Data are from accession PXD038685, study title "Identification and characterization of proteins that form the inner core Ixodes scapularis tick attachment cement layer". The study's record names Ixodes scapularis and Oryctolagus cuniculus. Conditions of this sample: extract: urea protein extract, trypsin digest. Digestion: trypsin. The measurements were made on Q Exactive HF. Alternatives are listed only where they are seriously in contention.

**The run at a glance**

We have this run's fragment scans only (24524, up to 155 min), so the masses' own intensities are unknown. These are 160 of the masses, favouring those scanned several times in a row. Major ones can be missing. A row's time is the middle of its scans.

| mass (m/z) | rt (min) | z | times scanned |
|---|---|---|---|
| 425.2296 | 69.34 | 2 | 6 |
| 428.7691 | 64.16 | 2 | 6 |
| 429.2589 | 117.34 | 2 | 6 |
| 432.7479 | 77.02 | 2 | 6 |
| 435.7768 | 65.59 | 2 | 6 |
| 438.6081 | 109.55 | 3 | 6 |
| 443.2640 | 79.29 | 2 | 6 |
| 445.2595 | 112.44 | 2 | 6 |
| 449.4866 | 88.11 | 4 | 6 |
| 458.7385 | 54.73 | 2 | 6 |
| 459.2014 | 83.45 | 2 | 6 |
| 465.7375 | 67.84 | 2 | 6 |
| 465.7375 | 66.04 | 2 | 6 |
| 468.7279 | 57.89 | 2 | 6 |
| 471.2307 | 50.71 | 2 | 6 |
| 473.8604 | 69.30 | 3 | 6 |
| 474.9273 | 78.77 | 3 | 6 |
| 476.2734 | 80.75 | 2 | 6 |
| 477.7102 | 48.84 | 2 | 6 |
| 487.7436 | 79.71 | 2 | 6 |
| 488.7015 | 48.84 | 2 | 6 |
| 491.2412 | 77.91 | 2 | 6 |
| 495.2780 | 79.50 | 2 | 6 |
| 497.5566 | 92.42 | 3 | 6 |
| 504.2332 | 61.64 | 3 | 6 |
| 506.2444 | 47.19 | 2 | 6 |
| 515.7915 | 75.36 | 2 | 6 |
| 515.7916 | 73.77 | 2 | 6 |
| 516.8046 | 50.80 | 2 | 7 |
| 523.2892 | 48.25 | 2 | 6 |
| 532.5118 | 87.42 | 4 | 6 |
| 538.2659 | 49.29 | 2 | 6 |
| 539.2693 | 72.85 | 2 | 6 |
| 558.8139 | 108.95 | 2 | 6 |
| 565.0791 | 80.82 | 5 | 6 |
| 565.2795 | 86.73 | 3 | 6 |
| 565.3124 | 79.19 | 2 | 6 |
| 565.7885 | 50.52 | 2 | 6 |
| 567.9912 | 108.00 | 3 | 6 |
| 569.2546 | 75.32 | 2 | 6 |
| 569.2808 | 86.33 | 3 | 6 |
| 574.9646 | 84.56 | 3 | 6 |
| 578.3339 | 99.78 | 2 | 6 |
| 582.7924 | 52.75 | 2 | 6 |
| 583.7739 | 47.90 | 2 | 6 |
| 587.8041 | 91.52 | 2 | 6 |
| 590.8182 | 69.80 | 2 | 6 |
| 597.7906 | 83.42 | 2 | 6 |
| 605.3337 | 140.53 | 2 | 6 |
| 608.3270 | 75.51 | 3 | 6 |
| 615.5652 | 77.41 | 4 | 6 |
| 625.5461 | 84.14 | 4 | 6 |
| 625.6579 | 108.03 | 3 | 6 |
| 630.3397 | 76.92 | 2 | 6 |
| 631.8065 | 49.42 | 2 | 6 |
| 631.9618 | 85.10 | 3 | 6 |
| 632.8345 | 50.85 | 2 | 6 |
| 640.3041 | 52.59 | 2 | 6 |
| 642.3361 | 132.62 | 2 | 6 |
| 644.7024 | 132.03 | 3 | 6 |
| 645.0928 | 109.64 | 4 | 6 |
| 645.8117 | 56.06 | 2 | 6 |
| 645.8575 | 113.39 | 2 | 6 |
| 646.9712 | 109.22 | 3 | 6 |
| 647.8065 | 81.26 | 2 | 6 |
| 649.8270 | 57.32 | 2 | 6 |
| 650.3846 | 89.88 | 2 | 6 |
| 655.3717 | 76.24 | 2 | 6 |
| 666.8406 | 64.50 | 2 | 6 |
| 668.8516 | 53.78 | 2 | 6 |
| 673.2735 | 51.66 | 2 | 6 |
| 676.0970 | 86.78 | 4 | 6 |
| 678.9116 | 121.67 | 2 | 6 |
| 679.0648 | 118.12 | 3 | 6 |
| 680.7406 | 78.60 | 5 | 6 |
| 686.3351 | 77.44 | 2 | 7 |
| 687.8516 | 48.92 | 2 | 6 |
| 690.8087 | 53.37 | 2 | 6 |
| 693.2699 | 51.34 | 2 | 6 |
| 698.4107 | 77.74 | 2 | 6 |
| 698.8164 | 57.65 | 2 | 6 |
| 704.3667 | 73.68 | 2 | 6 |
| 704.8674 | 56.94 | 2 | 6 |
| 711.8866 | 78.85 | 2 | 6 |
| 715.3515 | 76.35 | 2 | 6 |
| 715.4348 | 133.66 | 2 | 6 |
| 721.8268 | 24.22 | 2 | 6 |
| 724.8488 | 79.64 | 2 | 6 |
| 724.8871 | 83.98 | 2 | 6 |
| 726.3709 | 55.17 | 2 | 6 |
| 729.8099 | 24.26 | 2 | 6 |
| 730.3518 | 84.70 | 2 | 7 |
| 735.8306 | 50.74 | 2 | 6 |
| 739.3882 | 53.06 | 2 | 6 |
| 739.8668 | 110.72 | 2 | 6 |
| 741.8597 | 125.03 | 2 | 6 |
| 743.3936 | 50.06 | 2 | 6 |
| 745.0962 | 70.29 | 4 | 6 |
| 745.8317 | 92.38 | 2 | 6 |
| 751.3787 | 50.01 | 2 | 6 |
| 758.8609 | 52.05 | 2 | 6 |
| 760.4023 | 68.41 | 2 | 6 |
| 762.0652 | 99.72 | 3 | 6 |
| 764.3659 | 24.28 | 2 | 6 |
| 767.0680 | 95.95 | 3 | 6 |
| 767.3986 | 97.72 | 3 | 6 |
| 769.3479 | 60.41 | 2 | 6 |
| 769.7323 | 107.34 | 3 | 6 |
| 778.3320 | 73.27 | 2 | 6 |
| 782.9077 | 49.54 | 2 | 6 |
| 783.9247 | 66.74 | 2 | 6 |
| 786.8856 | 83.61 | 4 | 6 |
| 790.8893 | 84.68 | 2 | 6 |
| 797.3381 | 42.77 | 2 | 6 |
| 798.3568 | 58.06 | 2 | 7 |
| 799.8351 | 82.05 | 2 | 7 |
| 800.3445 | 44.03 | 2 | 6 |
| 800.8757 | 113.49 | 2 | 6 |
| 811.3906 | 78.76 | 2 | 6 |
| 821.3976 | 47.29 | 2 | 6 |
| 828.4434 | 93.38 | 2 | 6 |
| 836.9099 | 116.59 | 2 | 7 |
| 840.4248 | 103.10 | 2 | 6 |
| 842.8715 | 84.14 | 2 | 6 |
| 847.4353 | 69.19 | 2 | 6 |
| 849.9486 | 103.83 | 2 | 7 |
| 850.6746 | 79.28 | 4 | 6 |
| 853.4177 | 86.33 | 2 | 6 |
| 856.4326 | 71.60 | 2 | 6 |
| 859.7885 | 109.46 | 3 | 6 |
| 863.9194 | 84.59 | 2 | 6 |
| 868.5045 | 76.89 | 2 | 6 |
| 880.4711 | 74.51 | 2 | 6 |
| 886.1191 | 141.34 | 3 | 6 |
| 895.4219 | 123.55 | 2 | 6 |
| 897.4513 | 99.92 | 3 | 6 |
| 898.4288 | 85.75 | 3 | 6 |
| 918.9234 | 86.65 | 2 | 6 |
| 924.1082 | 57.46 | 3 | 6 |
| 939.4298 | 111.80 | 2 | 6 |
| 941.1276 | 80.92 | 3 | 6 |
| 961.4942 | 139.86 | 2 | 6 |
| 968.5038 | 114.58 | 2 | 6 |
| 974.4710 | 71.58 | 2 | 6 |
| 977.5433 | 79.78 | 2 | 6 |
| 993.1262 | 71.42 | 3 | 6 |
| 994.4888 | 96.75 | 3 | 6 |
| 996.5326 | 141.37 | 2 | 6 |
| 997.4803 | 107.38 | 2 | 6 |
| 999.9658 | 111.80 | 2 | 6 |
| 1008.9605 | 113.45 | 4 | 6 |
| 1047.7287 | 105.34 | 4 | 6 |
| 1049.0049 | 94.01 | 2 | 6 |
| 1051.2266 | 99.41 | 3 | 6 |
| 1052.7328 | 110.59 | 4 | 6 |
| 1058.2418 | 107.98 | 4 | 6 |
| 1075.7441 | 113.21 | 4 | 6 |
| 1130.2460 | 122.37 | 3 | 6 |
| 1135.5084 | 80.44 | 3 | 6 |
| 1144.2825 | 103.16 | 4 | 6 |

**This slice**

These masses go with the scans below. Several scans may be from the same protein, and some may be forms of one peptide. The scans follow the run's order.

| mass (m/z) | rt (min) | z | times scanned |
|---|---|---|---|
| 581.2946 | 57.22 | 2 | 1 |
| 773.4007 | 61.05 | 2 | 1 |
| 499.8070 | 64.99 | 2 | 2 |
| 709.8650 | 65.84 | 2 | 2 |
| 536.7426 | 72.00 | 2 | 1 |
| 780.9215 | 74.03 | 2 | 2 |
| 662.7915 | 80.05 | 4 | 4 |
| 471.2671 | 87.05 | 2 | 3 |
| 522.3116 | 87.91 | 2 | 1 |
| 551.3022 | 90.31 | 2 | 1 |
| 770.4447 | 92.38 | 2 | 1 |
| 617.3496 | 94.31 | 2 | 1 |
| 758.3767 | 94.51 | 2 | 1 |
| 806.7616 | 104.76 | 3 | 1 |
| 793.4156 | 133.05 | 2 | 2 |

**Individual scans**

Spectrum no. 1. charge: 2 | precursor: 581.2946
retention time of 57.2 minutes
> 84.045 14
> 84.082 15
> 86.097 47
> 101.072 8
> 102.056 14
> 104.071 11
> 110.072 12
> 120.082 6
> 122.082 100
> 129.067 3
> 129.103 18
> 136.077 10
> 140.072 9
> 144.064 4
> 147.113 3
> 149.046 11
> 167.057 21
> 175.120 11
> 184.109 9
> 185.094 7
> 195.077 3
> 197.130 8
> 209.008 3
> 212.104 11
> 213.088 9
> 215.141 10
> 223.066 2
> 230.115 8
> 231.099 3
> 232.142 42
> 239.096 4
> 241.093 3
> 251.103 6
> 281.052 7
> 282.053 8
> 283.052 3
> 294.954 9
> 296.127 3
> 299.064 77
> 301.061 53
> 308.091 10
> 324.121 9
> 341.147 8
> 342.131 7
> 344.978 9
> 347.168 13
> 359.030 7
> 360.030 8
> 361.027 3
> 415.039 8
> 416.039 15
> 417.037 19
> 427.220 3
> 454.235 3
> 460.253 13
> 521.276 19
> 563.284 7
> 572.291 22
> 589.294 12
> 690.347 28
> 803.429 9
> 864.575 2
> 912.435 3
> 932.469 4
Fragment ions:
  84.05 imm E-H2O
  86.10 imm L/I
  101.07 a1
  102.06 imm E
  175.12 y1
  212.10 b2-H2O
  213.09 b2-NH3
  230.12 b2
  232.14 y2
  341.15 b3-H2O
  342.13 b3-NH3
  347.17 y3
  454.24 b4-H2O
  460.25 y4
  572.29 parent-H2O(2+)
  589.29 y5
  690.35 y6
  803.43 y7
  912.44 b8-H2O
  932.47 y8
Best candidate: QTEITEIDGR 99%
Protein: Putative nuclear envelope protein (A0A4D5RI77)

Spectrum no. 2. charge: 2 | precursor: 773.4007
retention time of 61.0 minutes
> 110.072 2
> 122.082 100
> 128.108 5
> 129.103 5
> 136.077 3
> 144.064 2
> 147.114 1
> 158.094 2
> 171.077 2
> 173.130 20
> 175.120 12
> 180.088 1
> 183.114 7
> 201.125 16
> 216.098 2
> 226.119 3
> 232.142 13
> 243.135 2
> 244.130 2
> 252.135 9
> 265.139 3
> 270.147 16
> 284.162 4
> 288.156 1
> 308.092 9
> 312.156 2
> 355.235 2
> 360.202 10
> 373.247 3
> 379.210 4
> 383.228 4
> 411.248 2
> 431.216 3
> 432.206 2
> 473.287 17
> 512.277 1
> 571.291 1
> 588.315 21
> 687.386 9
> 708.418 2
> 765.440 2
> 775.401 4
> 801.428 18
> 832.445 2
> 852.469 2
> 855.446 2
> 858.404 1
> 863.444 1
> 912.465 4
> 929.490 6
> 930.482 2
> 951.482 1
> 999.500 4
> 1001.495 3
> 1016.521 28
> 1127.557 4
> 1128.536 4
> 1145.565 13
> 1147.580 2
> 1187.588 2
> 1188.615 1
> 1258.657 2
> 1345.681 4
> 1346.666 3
Fragment ions:
  158.09 y1-NH3
  173.13 a2
  175.12 y1
  183.11 b2-H2O
  201.13 b2
  216.10 internal SQ
  232.14 y2
  243.14 internal LE
  270.15 b3-H2O
  288.16 b3
  360.20 y3
  383.23 b4-H2O
  431.22 internal TSLE
  473.29 y4
  512.28 b5-H2O
  571.29 y5-NH3
  588.32 y5
  687.39 y6
  801.43 y7
  912.47 y8-NH3
  929.49 y8
  999.50 y9-NH3
  1016.52 y9
  1127.56 y10-H2O
  1128.54 y10-NH3
  1145.57 y10
  1258.66 y11
  1345.68 y12
Best candidate: VTSLESQNVDLQGR 99%
Protein: Putative nuclear envelope protein (A0A4D5RI77)

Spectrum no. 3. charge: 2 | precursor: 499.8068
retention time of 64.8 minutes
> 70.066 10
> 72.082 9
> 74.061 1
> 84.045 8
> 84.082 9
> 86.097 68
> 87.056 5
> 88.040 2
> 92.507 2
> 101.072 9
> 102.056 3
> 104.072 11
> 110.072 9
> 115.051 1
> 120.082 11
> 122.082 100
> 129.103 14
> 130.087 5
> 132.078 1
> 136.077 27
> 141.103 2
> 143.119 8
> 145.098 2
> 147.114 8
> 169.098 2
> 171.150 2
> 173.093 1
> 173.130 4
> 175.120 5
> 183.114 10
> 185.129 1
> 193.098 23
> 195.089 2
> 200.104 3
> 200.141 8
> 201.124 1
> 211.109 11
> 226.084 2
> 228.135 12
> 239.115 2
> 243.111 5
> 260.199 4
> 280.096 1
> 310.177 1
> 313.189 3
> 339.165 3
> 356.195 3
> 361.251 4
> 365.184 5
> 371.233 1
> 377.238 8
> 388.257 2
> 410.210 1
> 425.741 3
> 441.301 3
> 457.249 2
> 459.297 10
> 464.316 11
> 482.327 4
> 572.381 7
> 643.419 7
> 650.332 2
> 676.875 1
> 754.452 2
Fragment ions:
  84.05 imm Q-NH3
  84.08 imm K-NH3
  86.10 imm L/I
  87.06 imm N
  101.07 imm Q
  129.10 y1-H2O
  130.09 y1-NH3
  147.11 y1
  200.14 a2
  211.11 b2-NH3
  228.14 b2
  260.20 y2
  313.19 internal QAL
  339.17 b3-NH3
  356.20 b3
  371.23 y3-NH3
  388.26 y3
  410.21 b4-NH3
  459.30 y4
  572.38 y5
  643.42 y6
  754.45 y7-NH3
Best candidate: LNQALAQLK 99%
Protein: Putative nuclear envelope protein (A0A4D5RI77)

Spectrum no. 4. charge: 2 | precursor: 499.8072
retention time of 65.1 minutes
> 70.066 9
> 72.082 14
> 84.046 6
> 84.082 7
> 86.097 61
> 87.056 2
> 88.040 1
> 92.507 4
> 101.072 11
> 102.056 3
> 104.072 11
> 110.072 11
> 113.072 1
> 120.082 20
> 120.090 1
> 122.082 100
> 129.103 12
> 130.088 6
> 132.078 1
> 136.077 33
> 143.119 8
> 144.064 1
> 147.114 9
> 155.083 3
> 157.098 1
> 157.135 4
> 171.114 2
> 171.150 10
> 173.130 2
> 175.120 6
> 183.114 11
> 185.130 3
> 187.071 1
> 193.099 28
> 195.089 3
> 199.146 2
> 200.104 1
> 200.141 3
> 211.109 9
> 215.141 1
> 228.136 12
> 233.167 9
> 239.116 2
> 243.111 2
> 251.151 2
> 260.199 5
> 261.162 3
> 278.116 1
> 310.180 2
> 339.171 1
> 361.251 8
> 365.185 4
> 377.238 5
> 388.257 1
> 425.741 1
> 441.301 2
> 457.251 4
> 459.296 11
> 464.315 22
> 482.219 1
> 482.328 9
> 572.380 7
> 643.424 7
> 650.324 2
Same precursor as scan 3 and at about the same time. Recurring here: scan 3's b2, y1, y2, y3, y4, y5 and y6.
Fragment ions:
  84.05 imm Q-NH3
  84.08 imm K-NH3
  86.10 imm L/I
  87.06 imm N
  101.07 imm Q
  129.10 y1-H2O
  130.09 y1-NH3
  147.11 y1
  200.14 a2
  211.11 b2-NH3
  228.14 b2
  260.20 y2
  339.17 b3-NH3
  388.26 y3
  459.30 y4
  572.38 y5
  643.42 y6
Best candidate: LNQALAQLK 99%
Protein: Putative nuclear envelope protein (A0A4D5RI77)

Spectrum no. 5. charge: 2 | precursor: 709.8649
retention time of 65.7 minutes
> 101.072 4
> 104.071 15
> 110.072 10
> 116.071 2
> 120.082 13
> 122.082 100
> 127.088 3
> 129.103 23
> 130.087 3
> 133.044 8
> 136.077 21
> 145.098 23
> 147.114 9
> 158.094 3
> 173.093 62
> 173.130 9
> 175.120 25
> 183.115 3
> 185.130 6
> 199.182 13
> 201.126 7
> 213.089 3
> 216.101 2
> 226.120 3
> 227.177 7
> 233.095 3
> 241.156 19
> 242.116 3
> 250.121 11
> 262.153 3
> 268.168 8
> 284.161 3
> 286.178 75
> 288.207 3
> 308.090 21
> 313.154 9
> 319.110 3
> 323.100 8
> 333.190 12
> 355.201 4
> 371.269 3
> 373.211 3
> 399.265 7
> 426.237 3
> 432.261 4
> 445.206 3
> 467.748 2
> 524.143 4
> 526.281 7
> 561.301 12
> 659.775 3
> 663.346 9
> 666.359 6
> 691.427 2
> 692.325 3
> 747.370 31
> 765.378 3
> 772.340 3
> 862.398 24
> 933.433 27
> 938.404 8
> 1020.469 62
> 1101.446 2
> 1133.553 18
Fragment ions:
  145.10 a2
  158.09 y1-NH3
  173.09 b2
  173.13 internal LS-CO
  175.12 y1
  183.12 internal LS-H2O
  185.13 internal AL
  199.18 internal LL-CO
  201.13 internal LS
  227.18 internal LL
  262.15 y2
  268.17 b3-H2O
  286.18 b3
  333.19 y3
  371.27 a4
  399.27 b4
  432.26 y4
  561.30 y5
  747.37 y7
  862.40 y8
  933.43 y9
  1020.47 y10
  1133.55 y11
Best candidate: TALLSADGEEVASR 99%
Protein: Putative nuclear envelope protein (A0A4D5RI77)

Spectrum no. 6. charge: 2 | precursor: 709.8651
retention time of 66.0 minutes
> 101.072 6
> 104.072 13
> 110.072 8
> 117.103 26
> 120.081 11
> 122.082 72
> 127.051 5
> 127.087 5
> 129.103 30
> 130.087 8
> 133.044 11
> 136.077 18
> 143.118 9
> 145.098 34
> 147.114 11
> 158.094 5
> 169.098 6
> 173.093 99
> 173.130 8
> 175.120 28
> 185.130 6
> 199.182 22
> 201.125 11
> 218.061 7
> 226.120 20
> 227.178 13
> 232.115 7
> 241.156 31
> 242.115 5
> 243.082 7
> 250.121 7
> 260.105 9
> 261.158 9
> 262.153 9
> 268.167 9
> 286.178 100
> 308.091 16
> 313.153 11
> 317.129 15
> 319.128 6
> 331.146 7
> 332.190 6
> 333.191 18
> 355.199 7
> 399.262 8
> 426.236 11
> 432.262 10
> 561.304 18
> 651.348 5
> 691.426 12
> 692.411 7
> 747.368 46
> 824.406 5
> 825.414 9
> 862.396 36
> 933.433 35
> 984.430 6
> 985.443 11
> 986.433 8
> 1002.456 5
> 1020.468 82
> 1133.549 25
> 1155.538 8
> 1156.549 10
The same precursor as scan 5 and at about the same time. Shared peaks include scan 5's y3, y4, y5, y7, y8, y9, y10 and y11.
Fragment ions:
  145.10 a2
  158.09 y1-NH3
  173.09 b2
  173.13 internal LS-CO
  175.12 y1
  185.13 internal AL
  199.18 internal LL-CO
  201.13 internal LS
  227.18 internal LL
  262.15 y2
  268.17 b3-H2O
  286.18 b3
  333.19 y3
  399.26 b4
  432.26 y4
  561.30 y5
  747.37 y7
  862.40 y8
  933.43 y9
  1002.46 y10-H2O
  1020.47 y10
  1133.55 y11
Best candidate: TALLSADGEEVASR 99%
Protein: Putative nuclear envelope protein (A0A4D5RI77)

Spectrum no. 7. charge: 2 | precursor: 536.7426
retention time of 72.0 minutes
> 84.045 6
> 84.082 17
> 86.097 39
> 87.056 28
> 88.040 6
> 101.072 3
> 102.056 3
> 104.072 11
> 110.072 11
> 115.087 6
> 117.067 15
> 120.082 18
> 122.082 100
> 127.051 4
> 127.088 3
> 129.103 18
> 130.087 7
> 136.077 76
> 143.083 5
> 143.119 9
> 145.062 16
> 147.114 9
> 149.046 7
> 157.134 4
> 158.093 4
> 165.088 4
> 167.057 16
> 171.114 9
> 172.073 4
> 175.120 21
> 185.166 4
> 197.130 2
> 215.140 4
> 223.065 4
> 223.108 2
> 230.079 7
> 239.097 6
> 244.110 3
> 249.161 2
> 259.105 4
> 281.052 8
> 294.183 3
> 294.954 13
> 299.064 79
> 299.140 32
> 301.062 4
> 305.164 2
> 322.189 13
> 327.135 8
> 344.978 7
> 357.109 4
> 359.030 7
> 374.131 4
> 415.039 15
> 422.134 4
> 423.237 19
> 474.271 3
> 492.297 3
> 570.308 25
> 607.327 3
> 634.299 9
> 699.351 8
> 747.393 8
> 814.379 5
Fragment ions:
  84.05 imm E-H2O
  87.06 imm N
  88.04 imm D
  102.06 imm E
  117.07 a2
  120.08 imm F
  127.05 b2-H2O
  145.06 b2
  158.09 y1-NH3
  175.12 y1
  259.11 b3
  305.16 y2-NH3
  322.19 y2
  357.11 b4-NH3
  374.13 b4
  423.24 y3
  570.31 y4
  699.35 y5
  814.38 y6
Best candidate: SGNDEFTFR 99%
Protein: Putative nuclear envelope protein (A0A4D5RI77)

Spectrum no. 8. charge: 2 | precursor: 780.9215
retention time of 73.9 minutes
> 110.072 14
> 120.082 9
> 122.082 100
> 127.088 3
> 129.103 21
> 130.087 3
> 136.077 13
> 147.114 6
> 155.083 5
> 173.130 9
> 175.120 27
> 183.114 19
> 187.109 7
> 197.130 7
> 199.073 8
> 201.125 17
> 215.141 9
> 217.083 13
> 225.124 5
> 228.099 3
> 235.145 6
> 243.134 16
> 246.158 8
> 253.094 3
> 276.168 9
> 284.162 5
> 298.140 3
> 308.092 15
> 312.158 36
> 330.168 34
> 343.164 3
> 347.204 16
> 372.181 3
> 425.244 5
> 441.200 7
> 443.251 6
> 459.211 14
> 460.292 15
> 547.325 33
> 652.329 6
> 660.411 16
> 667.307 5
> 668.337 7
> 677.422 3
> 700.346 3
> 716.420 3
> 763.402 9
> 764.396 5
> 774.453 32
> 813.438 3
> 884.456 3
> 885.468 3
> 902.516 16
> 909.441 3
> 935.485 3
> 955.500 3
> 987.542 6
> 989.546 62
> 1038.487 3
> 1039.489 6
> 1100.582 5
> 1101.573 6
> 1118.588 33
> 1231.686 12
Fragment ions:
  173.13 a2
  175.12 y1
  183.11 b2-H2O
  197.13 internal LT-H2O
  199.07 internal SE-H2O
  201.13 b2
  215.14 internal LT
  217.08 internal SE
  225.12 internal EL-H2O
  243.13 internal EL
  246.16 y2
  312.16 b3-H2O
  330.17 b3
  347.20 y3
  372.18 internal ELE
  425.24 b4-H2O
  443.25 b4
  459.21 internal SELE
  460.29 y4
  547.33 y5
  660.41 y6
  774.45 y7
  902.52 y8
  989.55 y9
  1100.58 y10-H2O
  1101.57 y10-NH3
  1118.59 y10
  1231.69 y11
Best candidate: ISELESQNLSLTAR 99%
Protein: Putative nuclear envelope protein (A0A4D5RI77)

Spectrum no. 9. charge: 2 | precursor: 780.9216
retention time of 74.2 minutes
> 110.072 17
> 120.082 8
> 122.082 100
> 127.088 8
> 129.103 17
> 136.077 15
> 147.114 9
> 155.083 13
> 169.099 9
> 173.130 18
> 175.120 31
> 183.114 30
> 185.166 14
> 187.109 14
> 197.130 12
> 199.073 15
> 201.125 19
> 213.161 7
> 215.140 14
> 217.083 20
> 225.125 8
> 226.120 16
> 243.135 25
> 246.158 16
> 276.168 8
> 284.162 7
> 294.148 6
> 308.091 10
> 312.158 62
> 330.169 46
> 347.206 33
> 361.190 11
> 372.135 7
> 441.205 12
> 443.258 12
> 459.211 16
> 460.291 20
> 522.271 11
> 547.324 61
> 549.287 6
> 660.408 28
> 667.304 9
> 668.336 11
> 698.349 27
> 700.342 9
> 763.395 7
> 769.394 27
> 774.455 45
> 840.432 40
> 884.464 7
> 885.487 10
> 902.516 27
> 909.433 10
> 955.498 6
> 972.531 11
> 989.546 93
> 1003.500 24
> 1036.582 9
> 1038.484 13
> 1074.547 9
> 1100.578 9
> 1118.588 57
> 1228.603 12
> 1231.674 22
The same precursor as scan 8 and at about the same time. Recurring here: scan 8's y4, y5, y6, y7, y8, y9, y10 and y11.
Fragment ions:
  173.13 a2
  175.12 y1
  183.11 b2-H2O
  197.13 internal LT-H2O
  199.07 internal SE-H2O
  201.13 b2
  215.14 internal LT
  217.08 internal SE
  225.13 internal EL-H2O
  243.14 internal EL
  246.16 y2
  312.16 b3-H2O
  330.17 b3
  347.21 y3
  443.26 b4
  459.21 internal SELE
  460.29 y4
  547.32 y5
  660.41 y6
  774.46 y7
  885.49 y8-NH3
  902.52 y8
  989.55 y9
  1100.58 y10-H2O
  1118.59 y10
  1231.67 y11
Best candidate: ISELESQNLSLTAR 99%
Protein: Putative nuclear envelope protein (A0A4D5RI77)

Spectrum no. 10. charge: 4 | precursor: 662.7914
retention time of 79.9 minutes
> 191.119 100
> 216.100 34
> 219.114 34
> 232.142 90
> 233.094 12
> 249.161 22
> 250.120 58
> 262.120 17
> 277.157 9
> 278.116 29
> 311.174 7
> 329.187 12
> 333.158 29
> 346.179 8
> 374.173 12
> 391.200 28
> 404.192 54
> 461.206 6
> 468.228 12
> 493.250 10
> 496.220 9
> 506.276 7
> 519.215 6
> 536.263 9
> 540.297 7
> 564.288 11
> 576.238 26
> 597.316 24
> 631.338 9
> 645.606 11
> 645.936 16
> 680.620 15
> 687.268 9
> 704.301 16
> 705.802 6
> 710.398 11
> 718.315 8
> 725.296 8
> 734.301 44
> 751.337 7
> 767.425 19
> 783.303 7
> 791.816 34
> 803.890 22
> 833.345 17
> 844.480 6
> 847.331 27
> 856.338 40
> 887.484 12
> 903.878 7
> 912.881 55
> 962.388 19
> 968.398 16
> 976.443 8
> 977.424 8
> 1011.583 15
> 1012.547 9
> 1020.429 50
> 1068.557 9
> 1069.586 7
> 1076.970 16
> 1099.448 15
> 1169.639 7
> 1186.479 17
Fragment ions: -
Best candidate: no peptide assigned

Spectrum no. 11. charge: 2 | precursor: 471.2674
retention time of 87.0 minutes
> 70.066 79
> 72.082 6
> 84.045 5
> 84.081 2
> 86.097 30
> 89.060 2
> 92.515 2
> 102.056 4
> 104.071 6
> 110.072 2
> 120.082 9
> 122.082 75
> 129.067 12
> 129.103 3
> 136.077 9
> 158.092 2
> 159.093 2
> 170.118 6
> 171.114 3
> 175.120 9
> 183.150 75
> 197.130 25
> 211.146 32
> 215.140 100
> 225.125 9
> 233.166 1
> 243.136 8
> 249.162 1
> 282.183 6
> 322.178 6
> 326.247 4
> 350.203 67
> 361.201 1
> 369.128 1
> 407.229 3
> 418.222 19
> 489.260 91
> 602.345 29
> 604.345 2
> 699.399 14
Fragment ions:
  70.07 imm P
  84.05 imm E-H2O
  86.10 imm L/I
  102.06 a1
  129.07 internal AG
  158.09 y1-NH3
  159.09 imm W
  175.12 y1
  183.15 internal IP-CO
  211.15 internal IP
  215.14 a2
  225.13 b2-H2O
  243.14 b2
  282.18 internal PLA
  322.18 b3-H2O
  350.20 y6(2+)
  361.20 y2
  418.22 y3
  489.26 y4
  602.35 y5
  699.40 y6
Best candidate: EIPLAGWR 99%
Protein: Putative nuclear envelope protein (A0A4D5RI77)

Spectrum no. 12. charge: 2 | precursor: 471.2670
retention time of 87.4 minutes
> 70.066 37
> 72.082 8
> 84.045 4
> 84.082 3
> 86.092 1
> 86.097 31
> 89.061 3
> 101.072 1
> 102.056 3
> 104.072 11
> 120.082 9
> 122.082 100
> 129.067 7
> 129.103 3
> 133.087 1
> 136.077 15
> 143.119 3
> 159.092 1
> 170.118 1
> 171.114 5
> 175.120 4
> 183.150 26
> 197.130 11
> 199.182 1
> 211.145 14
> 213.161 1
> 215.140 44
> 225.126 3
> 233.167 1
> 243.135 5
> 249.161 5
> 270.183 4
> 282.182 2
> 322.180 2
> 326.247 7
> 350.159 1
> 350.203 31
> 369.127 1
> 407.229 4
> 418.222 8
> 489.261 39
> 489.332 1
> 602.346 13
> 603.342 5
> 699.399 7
The same precursor as scan 11 and at about the same time. Shared peaks include scan 11's b2, y1, y3, y4, y5, y6 and y6(2+).
Fragment ions:
  70.07 imm P
  84.05 imm E-H2O
  86.10 imm L/I
  101.07 internal AG-CO
  102.06 a1
  129.07 internal AG
  159.09 imm W
  175.12 y1
  183.15 internal IP-CO
  211.15 internal IP
  215.14 a2
  225.13 b2-H2O
  243.14 b2
  282.18 internal PLA
  322.18 b3-H2O
  350.20 y6(2+)
  418.22 y3
  489.26 y4
  602.35 y5
  699.40 y6
Best candidate: EIPLAGWR 99%
Protein: Putative nuclear envelope protein (A0A4D5RI77)

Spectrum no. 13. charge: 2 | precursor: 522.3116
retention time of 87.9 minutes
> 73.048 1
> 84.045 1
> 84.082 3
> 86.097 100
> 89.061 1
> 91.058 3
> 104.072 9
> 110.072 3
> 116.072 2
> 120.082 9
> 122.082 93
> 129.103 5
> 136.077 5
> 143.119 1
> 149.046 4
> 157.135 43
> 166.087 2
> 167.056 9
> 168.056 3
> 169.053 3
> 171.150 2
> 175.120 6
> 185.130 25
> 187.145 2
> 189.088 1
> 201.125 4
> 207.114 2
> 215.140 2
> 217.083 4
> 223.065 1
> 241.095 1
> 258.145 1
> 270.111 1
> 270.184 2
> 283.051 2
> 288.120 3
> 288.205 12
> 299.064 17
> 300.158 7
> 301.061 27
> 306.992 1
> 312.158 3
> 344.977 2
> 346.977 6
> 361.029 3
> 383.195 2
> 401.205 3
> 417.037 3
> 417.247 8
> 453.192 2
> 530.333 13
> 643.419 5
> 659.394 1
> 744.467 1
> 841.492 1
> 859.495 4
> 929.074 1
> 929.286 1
Fragment ions:
  84.05 imm E-H2O
  86.10 imm L/I
  157.14 a2
  175.12 y1
  185.13 b2
  187.15 internal TL-CO
  189.09 internal DT-CO
  215.14 internal TL
  217.08 internal DT
  270.11 internal ADT-H2O
  288.12 internal ADT
  288.21 y2
  300.16 b3
  383.20 b4-H2O
  401.21 b4
  417.25 y3
  530.33 y4
  643.42 y5
  744.47 y6
  859.50 y7
Best candidate: LADTLIELR 99%
Protein: Putative nuclear envelope protein (A0A4D5RI77)

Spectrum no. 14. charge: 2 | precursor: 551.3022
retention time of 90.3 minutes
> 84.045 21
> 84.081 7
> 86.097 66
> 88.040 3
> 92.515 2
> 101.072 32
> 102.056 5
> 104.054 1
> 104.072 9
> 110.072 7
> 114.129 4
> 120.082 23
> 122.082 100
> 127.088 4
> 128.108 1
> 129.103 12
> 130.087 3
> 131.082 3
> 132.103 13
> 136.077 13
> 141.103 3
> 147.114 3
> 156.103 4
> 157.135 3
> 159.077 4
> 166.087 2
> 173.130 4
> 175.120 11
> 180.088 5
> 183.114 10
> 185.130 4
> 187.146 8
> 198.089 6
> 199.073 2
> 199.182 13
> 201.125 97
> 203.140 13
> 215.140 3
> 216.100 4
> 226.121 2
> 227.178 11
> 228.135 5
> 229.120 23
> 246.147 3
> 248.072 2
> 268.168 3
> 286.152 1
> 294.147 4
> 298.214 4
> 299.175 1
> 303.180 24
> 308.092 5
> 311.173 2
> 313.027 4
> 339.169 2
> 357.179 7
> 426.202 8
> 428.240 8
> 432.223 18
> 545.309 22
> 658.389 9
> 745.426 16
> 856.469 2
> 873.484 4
Fragment ions:
  84.05 imm E-H2O
  86.10 imm L/I
  88.04 a1
  101.07 imm Q
  102.06 imm E
  175.12 y1
  198.09 internal QS-H2O
  199.18 internal LL-CO
  201.13 a2
  216.10 internal QS
  227.18 internal LL
  229.12 b2
  286.15 y2-NH3
  303.18 y2
  339.17 b3-H2O
  357.18 b3
  426.20 b4-H2O
  428.24 y7-H2O(2+)
  432.22 y3
  545.31 y4
  658.39 y5
  745.43 y6
  873.48 y7
Best candidate: DLQSLLEQR 99%
Protein: Putative nuclear envelope protein (A0A4D5RI77)

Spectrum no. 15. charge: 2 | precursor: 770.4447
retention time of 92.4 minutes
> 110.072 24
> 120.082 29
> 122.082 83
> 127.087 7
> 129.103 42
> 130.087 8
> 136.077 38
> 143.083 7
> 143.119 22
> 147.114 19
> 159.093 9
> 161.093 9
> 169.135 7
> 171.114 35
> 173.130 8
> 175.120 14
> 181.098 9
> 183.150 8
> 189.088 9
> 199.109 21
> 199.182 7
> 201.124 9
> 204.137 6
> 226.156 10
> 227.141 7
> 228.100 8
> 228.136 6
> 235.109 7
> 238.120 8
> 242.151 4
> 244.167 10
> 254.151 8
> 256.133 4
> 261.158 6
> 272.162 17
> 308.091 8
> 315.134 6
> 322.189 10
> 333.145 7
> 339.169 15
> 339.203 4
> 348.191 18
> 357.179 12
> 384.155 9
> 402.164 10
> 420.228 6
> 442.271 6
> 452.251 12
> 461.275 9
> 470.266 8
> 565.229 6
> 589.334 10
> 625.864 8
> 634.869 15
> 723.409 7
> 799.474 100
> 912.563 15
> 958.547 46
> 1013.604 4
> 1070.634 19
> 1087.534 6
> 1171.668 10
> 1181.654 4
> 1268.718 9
Fragment ions:
  129.10 y1-H2O
  130.09 y1-NH3
  143.12 a2
  147.11 y1
  171.11 b2
  173.13 internal LS-CO
  181.10 internal TP-H2O
  199.11 internal TP
  201.12 internal LS
  204.14 y2
  238.12 internal PTG-H2O
  242.15 internal LGA
  244.17 a3
  254.15 b3-H2O
  256.13 internal PTG
  261.16 y3
  272.16 b3
  339.20 internal PLGA
  348.19 y4
  357.18 internal TPTG
  442.27 a5
  452.25 b5-H2O
  461.28 y5
  470.27 b5
  589.33 y7
  625.86 y14-H2O(2+)
  634.87 y14(2+)
  723.41 b8-H2O
  799.47 y9
  912.56 y10
  1013.60 y11
  1070.63 y12
  1171.67 y13
  1268.72 y14
Best candidate: GLTPTGTLPLGALSGGK 99%
Protein: Serine/threonine-protein phosphatase (A0A4D5S0X7)

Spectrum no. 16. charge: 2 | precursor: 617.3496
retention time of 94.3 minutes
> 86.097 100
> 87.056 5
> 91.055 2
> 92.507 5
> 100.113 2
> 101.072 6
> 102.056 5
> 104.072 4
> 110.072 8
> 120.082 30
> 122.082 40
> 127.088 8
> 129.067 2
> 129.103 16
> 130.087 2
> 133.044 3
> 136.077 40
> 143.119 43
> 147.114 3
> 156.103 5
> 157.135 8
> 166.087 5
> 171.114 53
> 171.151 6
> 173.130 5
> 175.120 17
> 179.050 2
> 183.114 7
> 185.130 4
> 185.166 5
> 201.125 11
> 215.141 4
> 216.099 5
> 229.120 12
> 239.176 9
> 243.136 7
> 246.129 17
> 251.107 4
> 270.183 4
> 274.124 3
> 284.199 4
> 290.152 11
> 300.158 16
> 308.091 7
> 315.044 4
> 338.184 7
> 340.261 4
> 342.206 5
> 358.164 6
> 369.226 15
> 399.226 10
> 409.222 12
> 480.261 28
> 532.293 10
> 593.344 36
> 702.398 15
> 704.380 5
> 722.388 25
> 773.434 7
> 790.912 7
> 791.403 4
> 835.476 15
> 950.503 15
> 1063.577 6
Fragment ions:
  86.10 imm L/I
  102.06 imm E
  136.08 imm Y
  143.12 a2
  157.14 internal AL-CO
  171.11 b2
  175.12 y1
  185.13 internal AL
  201.13 internal LD-CO
  215.14 internal LE-CO
  229.12 internal LD
  243.14 internal LE
  284.20 b3
  300.16 internal ALD
  338.18 y2
  342.21 internal LDL
  358.16 internal DLE
  399.23 b4
  409.22 y3
  480.26 y4
  532.29 y9(2+)
  593.34 y5
  704.38 y6-H2O
  722.39 y6
  835.48 y7
  950.50 y8
  1063.58 y9
Best candidate: VALDLEIAAYR 99%
Protein: Putative nuclear envelope protein (A0A4D5RI77)

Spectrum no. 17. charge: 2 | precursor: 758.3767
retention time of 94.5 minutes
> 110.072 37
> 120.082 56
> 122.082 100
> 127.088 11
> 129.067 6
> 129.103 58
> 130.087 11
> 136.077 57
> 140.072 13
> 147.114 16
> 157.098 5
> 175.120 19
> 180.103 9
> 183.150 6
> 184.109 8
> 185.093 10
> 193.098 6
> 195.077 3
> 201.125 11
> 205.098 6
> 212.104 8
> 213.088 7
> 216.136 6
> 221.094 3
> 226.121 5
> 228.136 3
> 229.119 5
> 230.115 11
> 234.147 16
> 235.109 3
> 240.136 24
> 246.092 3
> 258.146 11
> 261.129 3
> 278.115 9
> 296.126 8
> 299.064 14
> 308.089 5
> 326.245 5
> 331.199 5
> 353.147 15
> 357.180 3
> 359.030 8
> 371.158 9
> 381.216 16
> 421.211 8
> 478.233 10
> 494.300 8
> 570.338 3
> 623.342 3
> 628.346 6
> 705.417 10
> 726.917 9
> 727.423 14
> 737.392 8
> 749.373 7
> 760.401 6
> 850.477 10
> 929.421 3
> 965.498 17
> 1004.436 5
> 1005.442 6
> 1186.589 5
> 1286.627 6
Fragment ions:
  120.08 imm F
  129.10 y1-H2O
  130.09 y1-NH3
  136.08 imm Y
  147.11 y1
  212.10 b2-H2O
  213.09 b2-NH3
  216.14 y2-H2O
  230.12 b2
  234.15 y2
  357.18 internal LNE
  371.16 b4-NH3
  381.22 y3
  494.30 y4
  623.34 y5
  737.39 y6
  749.37 parent-H2O(2+)
  850.48 y7
  965.50 y8
  1004.44 b9-H2O
  1005.44 b9-H2O 13C
  1286.63 y11
Best candidate: QTTGYDLNELFSK 99%
Protein: MICOS complex subunit (A0A4D5S1H0)

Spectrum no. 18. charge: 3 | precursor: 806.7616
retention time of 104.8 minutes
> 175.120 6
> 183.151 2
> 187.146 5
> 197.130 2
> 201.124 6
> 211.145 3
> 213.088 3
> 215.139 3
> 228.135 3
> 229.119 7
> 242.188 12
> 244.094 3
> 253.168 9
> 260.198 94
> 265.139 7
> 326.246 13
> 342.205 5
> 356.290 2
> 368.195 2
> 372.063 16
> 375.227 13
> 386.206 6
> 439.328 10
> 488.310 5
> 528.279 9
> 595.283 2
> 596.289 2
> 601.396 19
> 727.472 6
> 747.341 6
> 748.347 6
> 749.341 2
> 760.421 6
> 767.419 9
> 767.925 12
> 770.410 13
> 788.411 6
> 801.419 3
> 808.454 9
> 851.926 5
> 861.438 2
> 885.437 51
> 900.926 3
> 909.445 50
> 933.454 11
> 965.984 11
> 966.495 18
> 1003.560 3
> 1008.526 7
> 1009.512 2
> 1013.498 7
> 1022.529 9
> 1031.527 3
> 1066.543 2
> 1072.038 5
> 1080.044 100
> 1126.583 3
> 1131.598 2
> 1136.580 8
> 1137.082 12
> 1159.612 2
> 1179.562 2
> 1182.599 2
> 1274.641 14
Fragment ions:
  201.12 internal DL-CO
  229.12 internal DL
  242.19 y2-H2O
  244.09 internal DQ
  253.17 b2-NH3
  260.20 y2
  342.21 internal DLL
  375.23 y3
  488.31 y4
  528.28 b4
  601.40 y5
  767.42 y12(2+)
  767.93 y12(2+) 13C
  770.41 b6
  851.93 b13(2+)
  885.44 b7
  900.93 b14-NH3(2+)
  909.45 b14(2+)
  965.98 b15(2+)
  1013.50 b8
  1022.53 b16(2+)
  1080.04 b17(2+)
  1126.58 b9
Best candidate: LREEIEDQLREYQDLLDIK 99%
Protein: Putative nuclear envelope protein (A0A4D5RI77)

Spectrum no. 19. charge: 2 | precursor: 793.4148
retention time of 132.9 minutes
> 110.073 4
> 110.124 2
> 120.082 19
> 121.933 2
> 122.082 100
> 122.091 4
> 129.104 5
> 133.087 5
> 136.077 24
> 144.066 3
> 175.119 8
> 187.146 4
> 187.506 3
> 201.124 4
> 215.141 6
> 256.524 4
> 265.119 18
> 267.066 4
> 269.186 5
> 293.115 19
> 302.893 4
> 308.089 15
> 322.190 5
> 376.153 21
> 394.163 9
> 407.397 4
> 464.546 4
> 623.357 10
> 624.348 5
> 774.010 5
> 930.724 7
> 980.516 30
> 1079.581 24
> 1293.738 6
Fragment ions:
  120.08 imm F
  136.08 imm Y
  175.12 y1
  187.15 internal TL-CO
  201.12 internal LS
  215.14 internal TL
  265.12 a2
  293.12 b2
  322.19 y2
  376.15 b3-H2O
  394.16 b3
  623.36 y5
  980.52 y8
  1079.58 y9
Best candidate: YETLVDELSTIFR 99%
Protein: AMP deaminase 2 (A0A4D5RL63)

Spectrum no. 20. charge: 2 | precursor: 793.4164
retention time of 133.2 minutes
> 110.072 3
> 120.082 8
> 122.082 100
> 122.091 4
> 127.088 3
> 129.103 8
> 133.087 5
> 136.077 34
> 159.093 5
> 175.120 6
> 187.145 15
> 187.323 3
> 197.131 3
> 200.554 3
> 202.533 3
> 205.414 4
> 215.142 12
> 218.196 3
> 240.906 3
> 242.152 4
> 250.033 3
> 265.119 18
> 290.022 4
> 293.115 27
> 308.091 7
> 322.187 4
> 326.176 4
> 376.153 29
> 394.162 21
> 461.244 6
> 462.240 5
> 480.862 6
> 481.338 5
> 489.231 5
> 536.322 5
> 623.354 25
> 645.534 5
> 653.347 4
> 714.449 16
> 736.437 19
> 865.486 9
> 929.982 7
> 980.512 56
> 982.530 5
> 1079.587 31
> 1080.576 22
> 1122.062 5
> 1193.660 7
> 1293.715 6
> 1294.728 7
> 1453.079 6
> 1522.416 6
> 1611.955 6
Same precursor as scan 19 and at about the same time. The peaks in common include that scan's b2, b3, y1, y2, y5, y8 and y9.
Fragment ions:
  120.08 imm F
  136.08 imm Y
  175.12 y1
  187.15 internal TL-CO
  197.13 internal TL-H2O
  215.14 internal TL
  265.12 a2
  293.12 b2
  322.19 y2
  376.15 b3-H2O
  394.16 b3
  489.23 b4-H2O
  536.32 y4
  623.35 y5
  736.44 y6
  865.49 y7
  980.51 y8
  1079.59 y9
  1293.72 y11
  1294.73 y11 13C
Best candidate: YETLVDELSTIFR 99%
Protein: AMP deaminase 2 (A0A4D5RL63)

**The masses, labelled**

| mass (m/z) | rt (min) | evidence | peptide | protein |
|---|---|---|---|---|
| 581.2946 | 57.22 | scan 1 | QTEITEIDGR | Putative nuclear envelope protein (A0A4D5RI77) |
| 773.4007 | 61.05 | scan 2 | VTSLESQNVDLQGR | Putative nuclear envelope protein (A0A4D5RI77) |
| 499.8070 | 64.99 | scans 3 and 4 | LNQALAQLK | Putative nuclear envelope protein (A0A4D5RI77) |
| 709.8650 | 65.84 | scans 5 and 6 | TALLSADGEEVASR | Putative nuclear envelope protein (A0A4D5RI77) |
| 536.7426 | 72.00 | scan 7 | SGNDEFTFR | Putative nuclear envelope protein (A0A4D5RI77) |
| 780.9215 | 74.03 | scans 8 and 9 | ISELESQNLSLTAR | Putative nuclear envelope protein (A0A4D5RI77) |
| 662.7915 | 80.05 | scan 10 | no label | - |
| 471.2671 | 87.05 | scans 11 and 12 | EIPLAGWR | Putative nuclear envelope protein (A0A4D5RI77) |
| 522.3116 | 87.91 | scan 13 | LADTLIELR | Putative nuclear envelope protein (A0A4D5RI77) |
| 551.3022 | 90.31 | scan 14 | DLQSLLEQR | Putative nuclear envelope protein (A0A4D5RI77) |
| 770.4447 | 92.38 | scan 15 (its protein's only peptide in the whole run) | GLTPTGTLPLGALSGGK | Serine/threonine-protein phosphatase (A0A4D5S0X7) (rests on one peptide) |
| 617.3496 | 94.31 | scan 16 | VALDLEIAAYR | Putative nuclear envelope protein (A0A4D5RI77) |
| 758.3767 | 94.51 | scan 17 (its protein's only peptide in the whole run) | QTTGYDLNELFSK | MICOS complex subunit (A0A4D5S1H0) (rests on one peptide) |
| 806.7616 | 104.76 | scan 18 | LREEIEDQLREYQDLLDIK | Putative nuclear envelope protein (A0A4D5RI77) |
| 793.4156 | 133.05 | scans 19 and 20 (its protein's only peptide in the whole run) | YETLVDELSTIFR | AMP deaminase 2 (A0A4D5RL63) (rests on one peptide) |

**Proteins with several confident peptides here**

- Scans 1, 2, 3, 4, 5, 6, 7, 8, 9, 11, 12, 13, 14, 16 and 18: 11 peptides of Putative nuclear envelope protein (A0A4D5RI77). These scans cover residues 171-193, 253-262, 271-279, 303-311, 336-349, 378-407, 488-495, 500-508 and 553-566 of its 608 residues.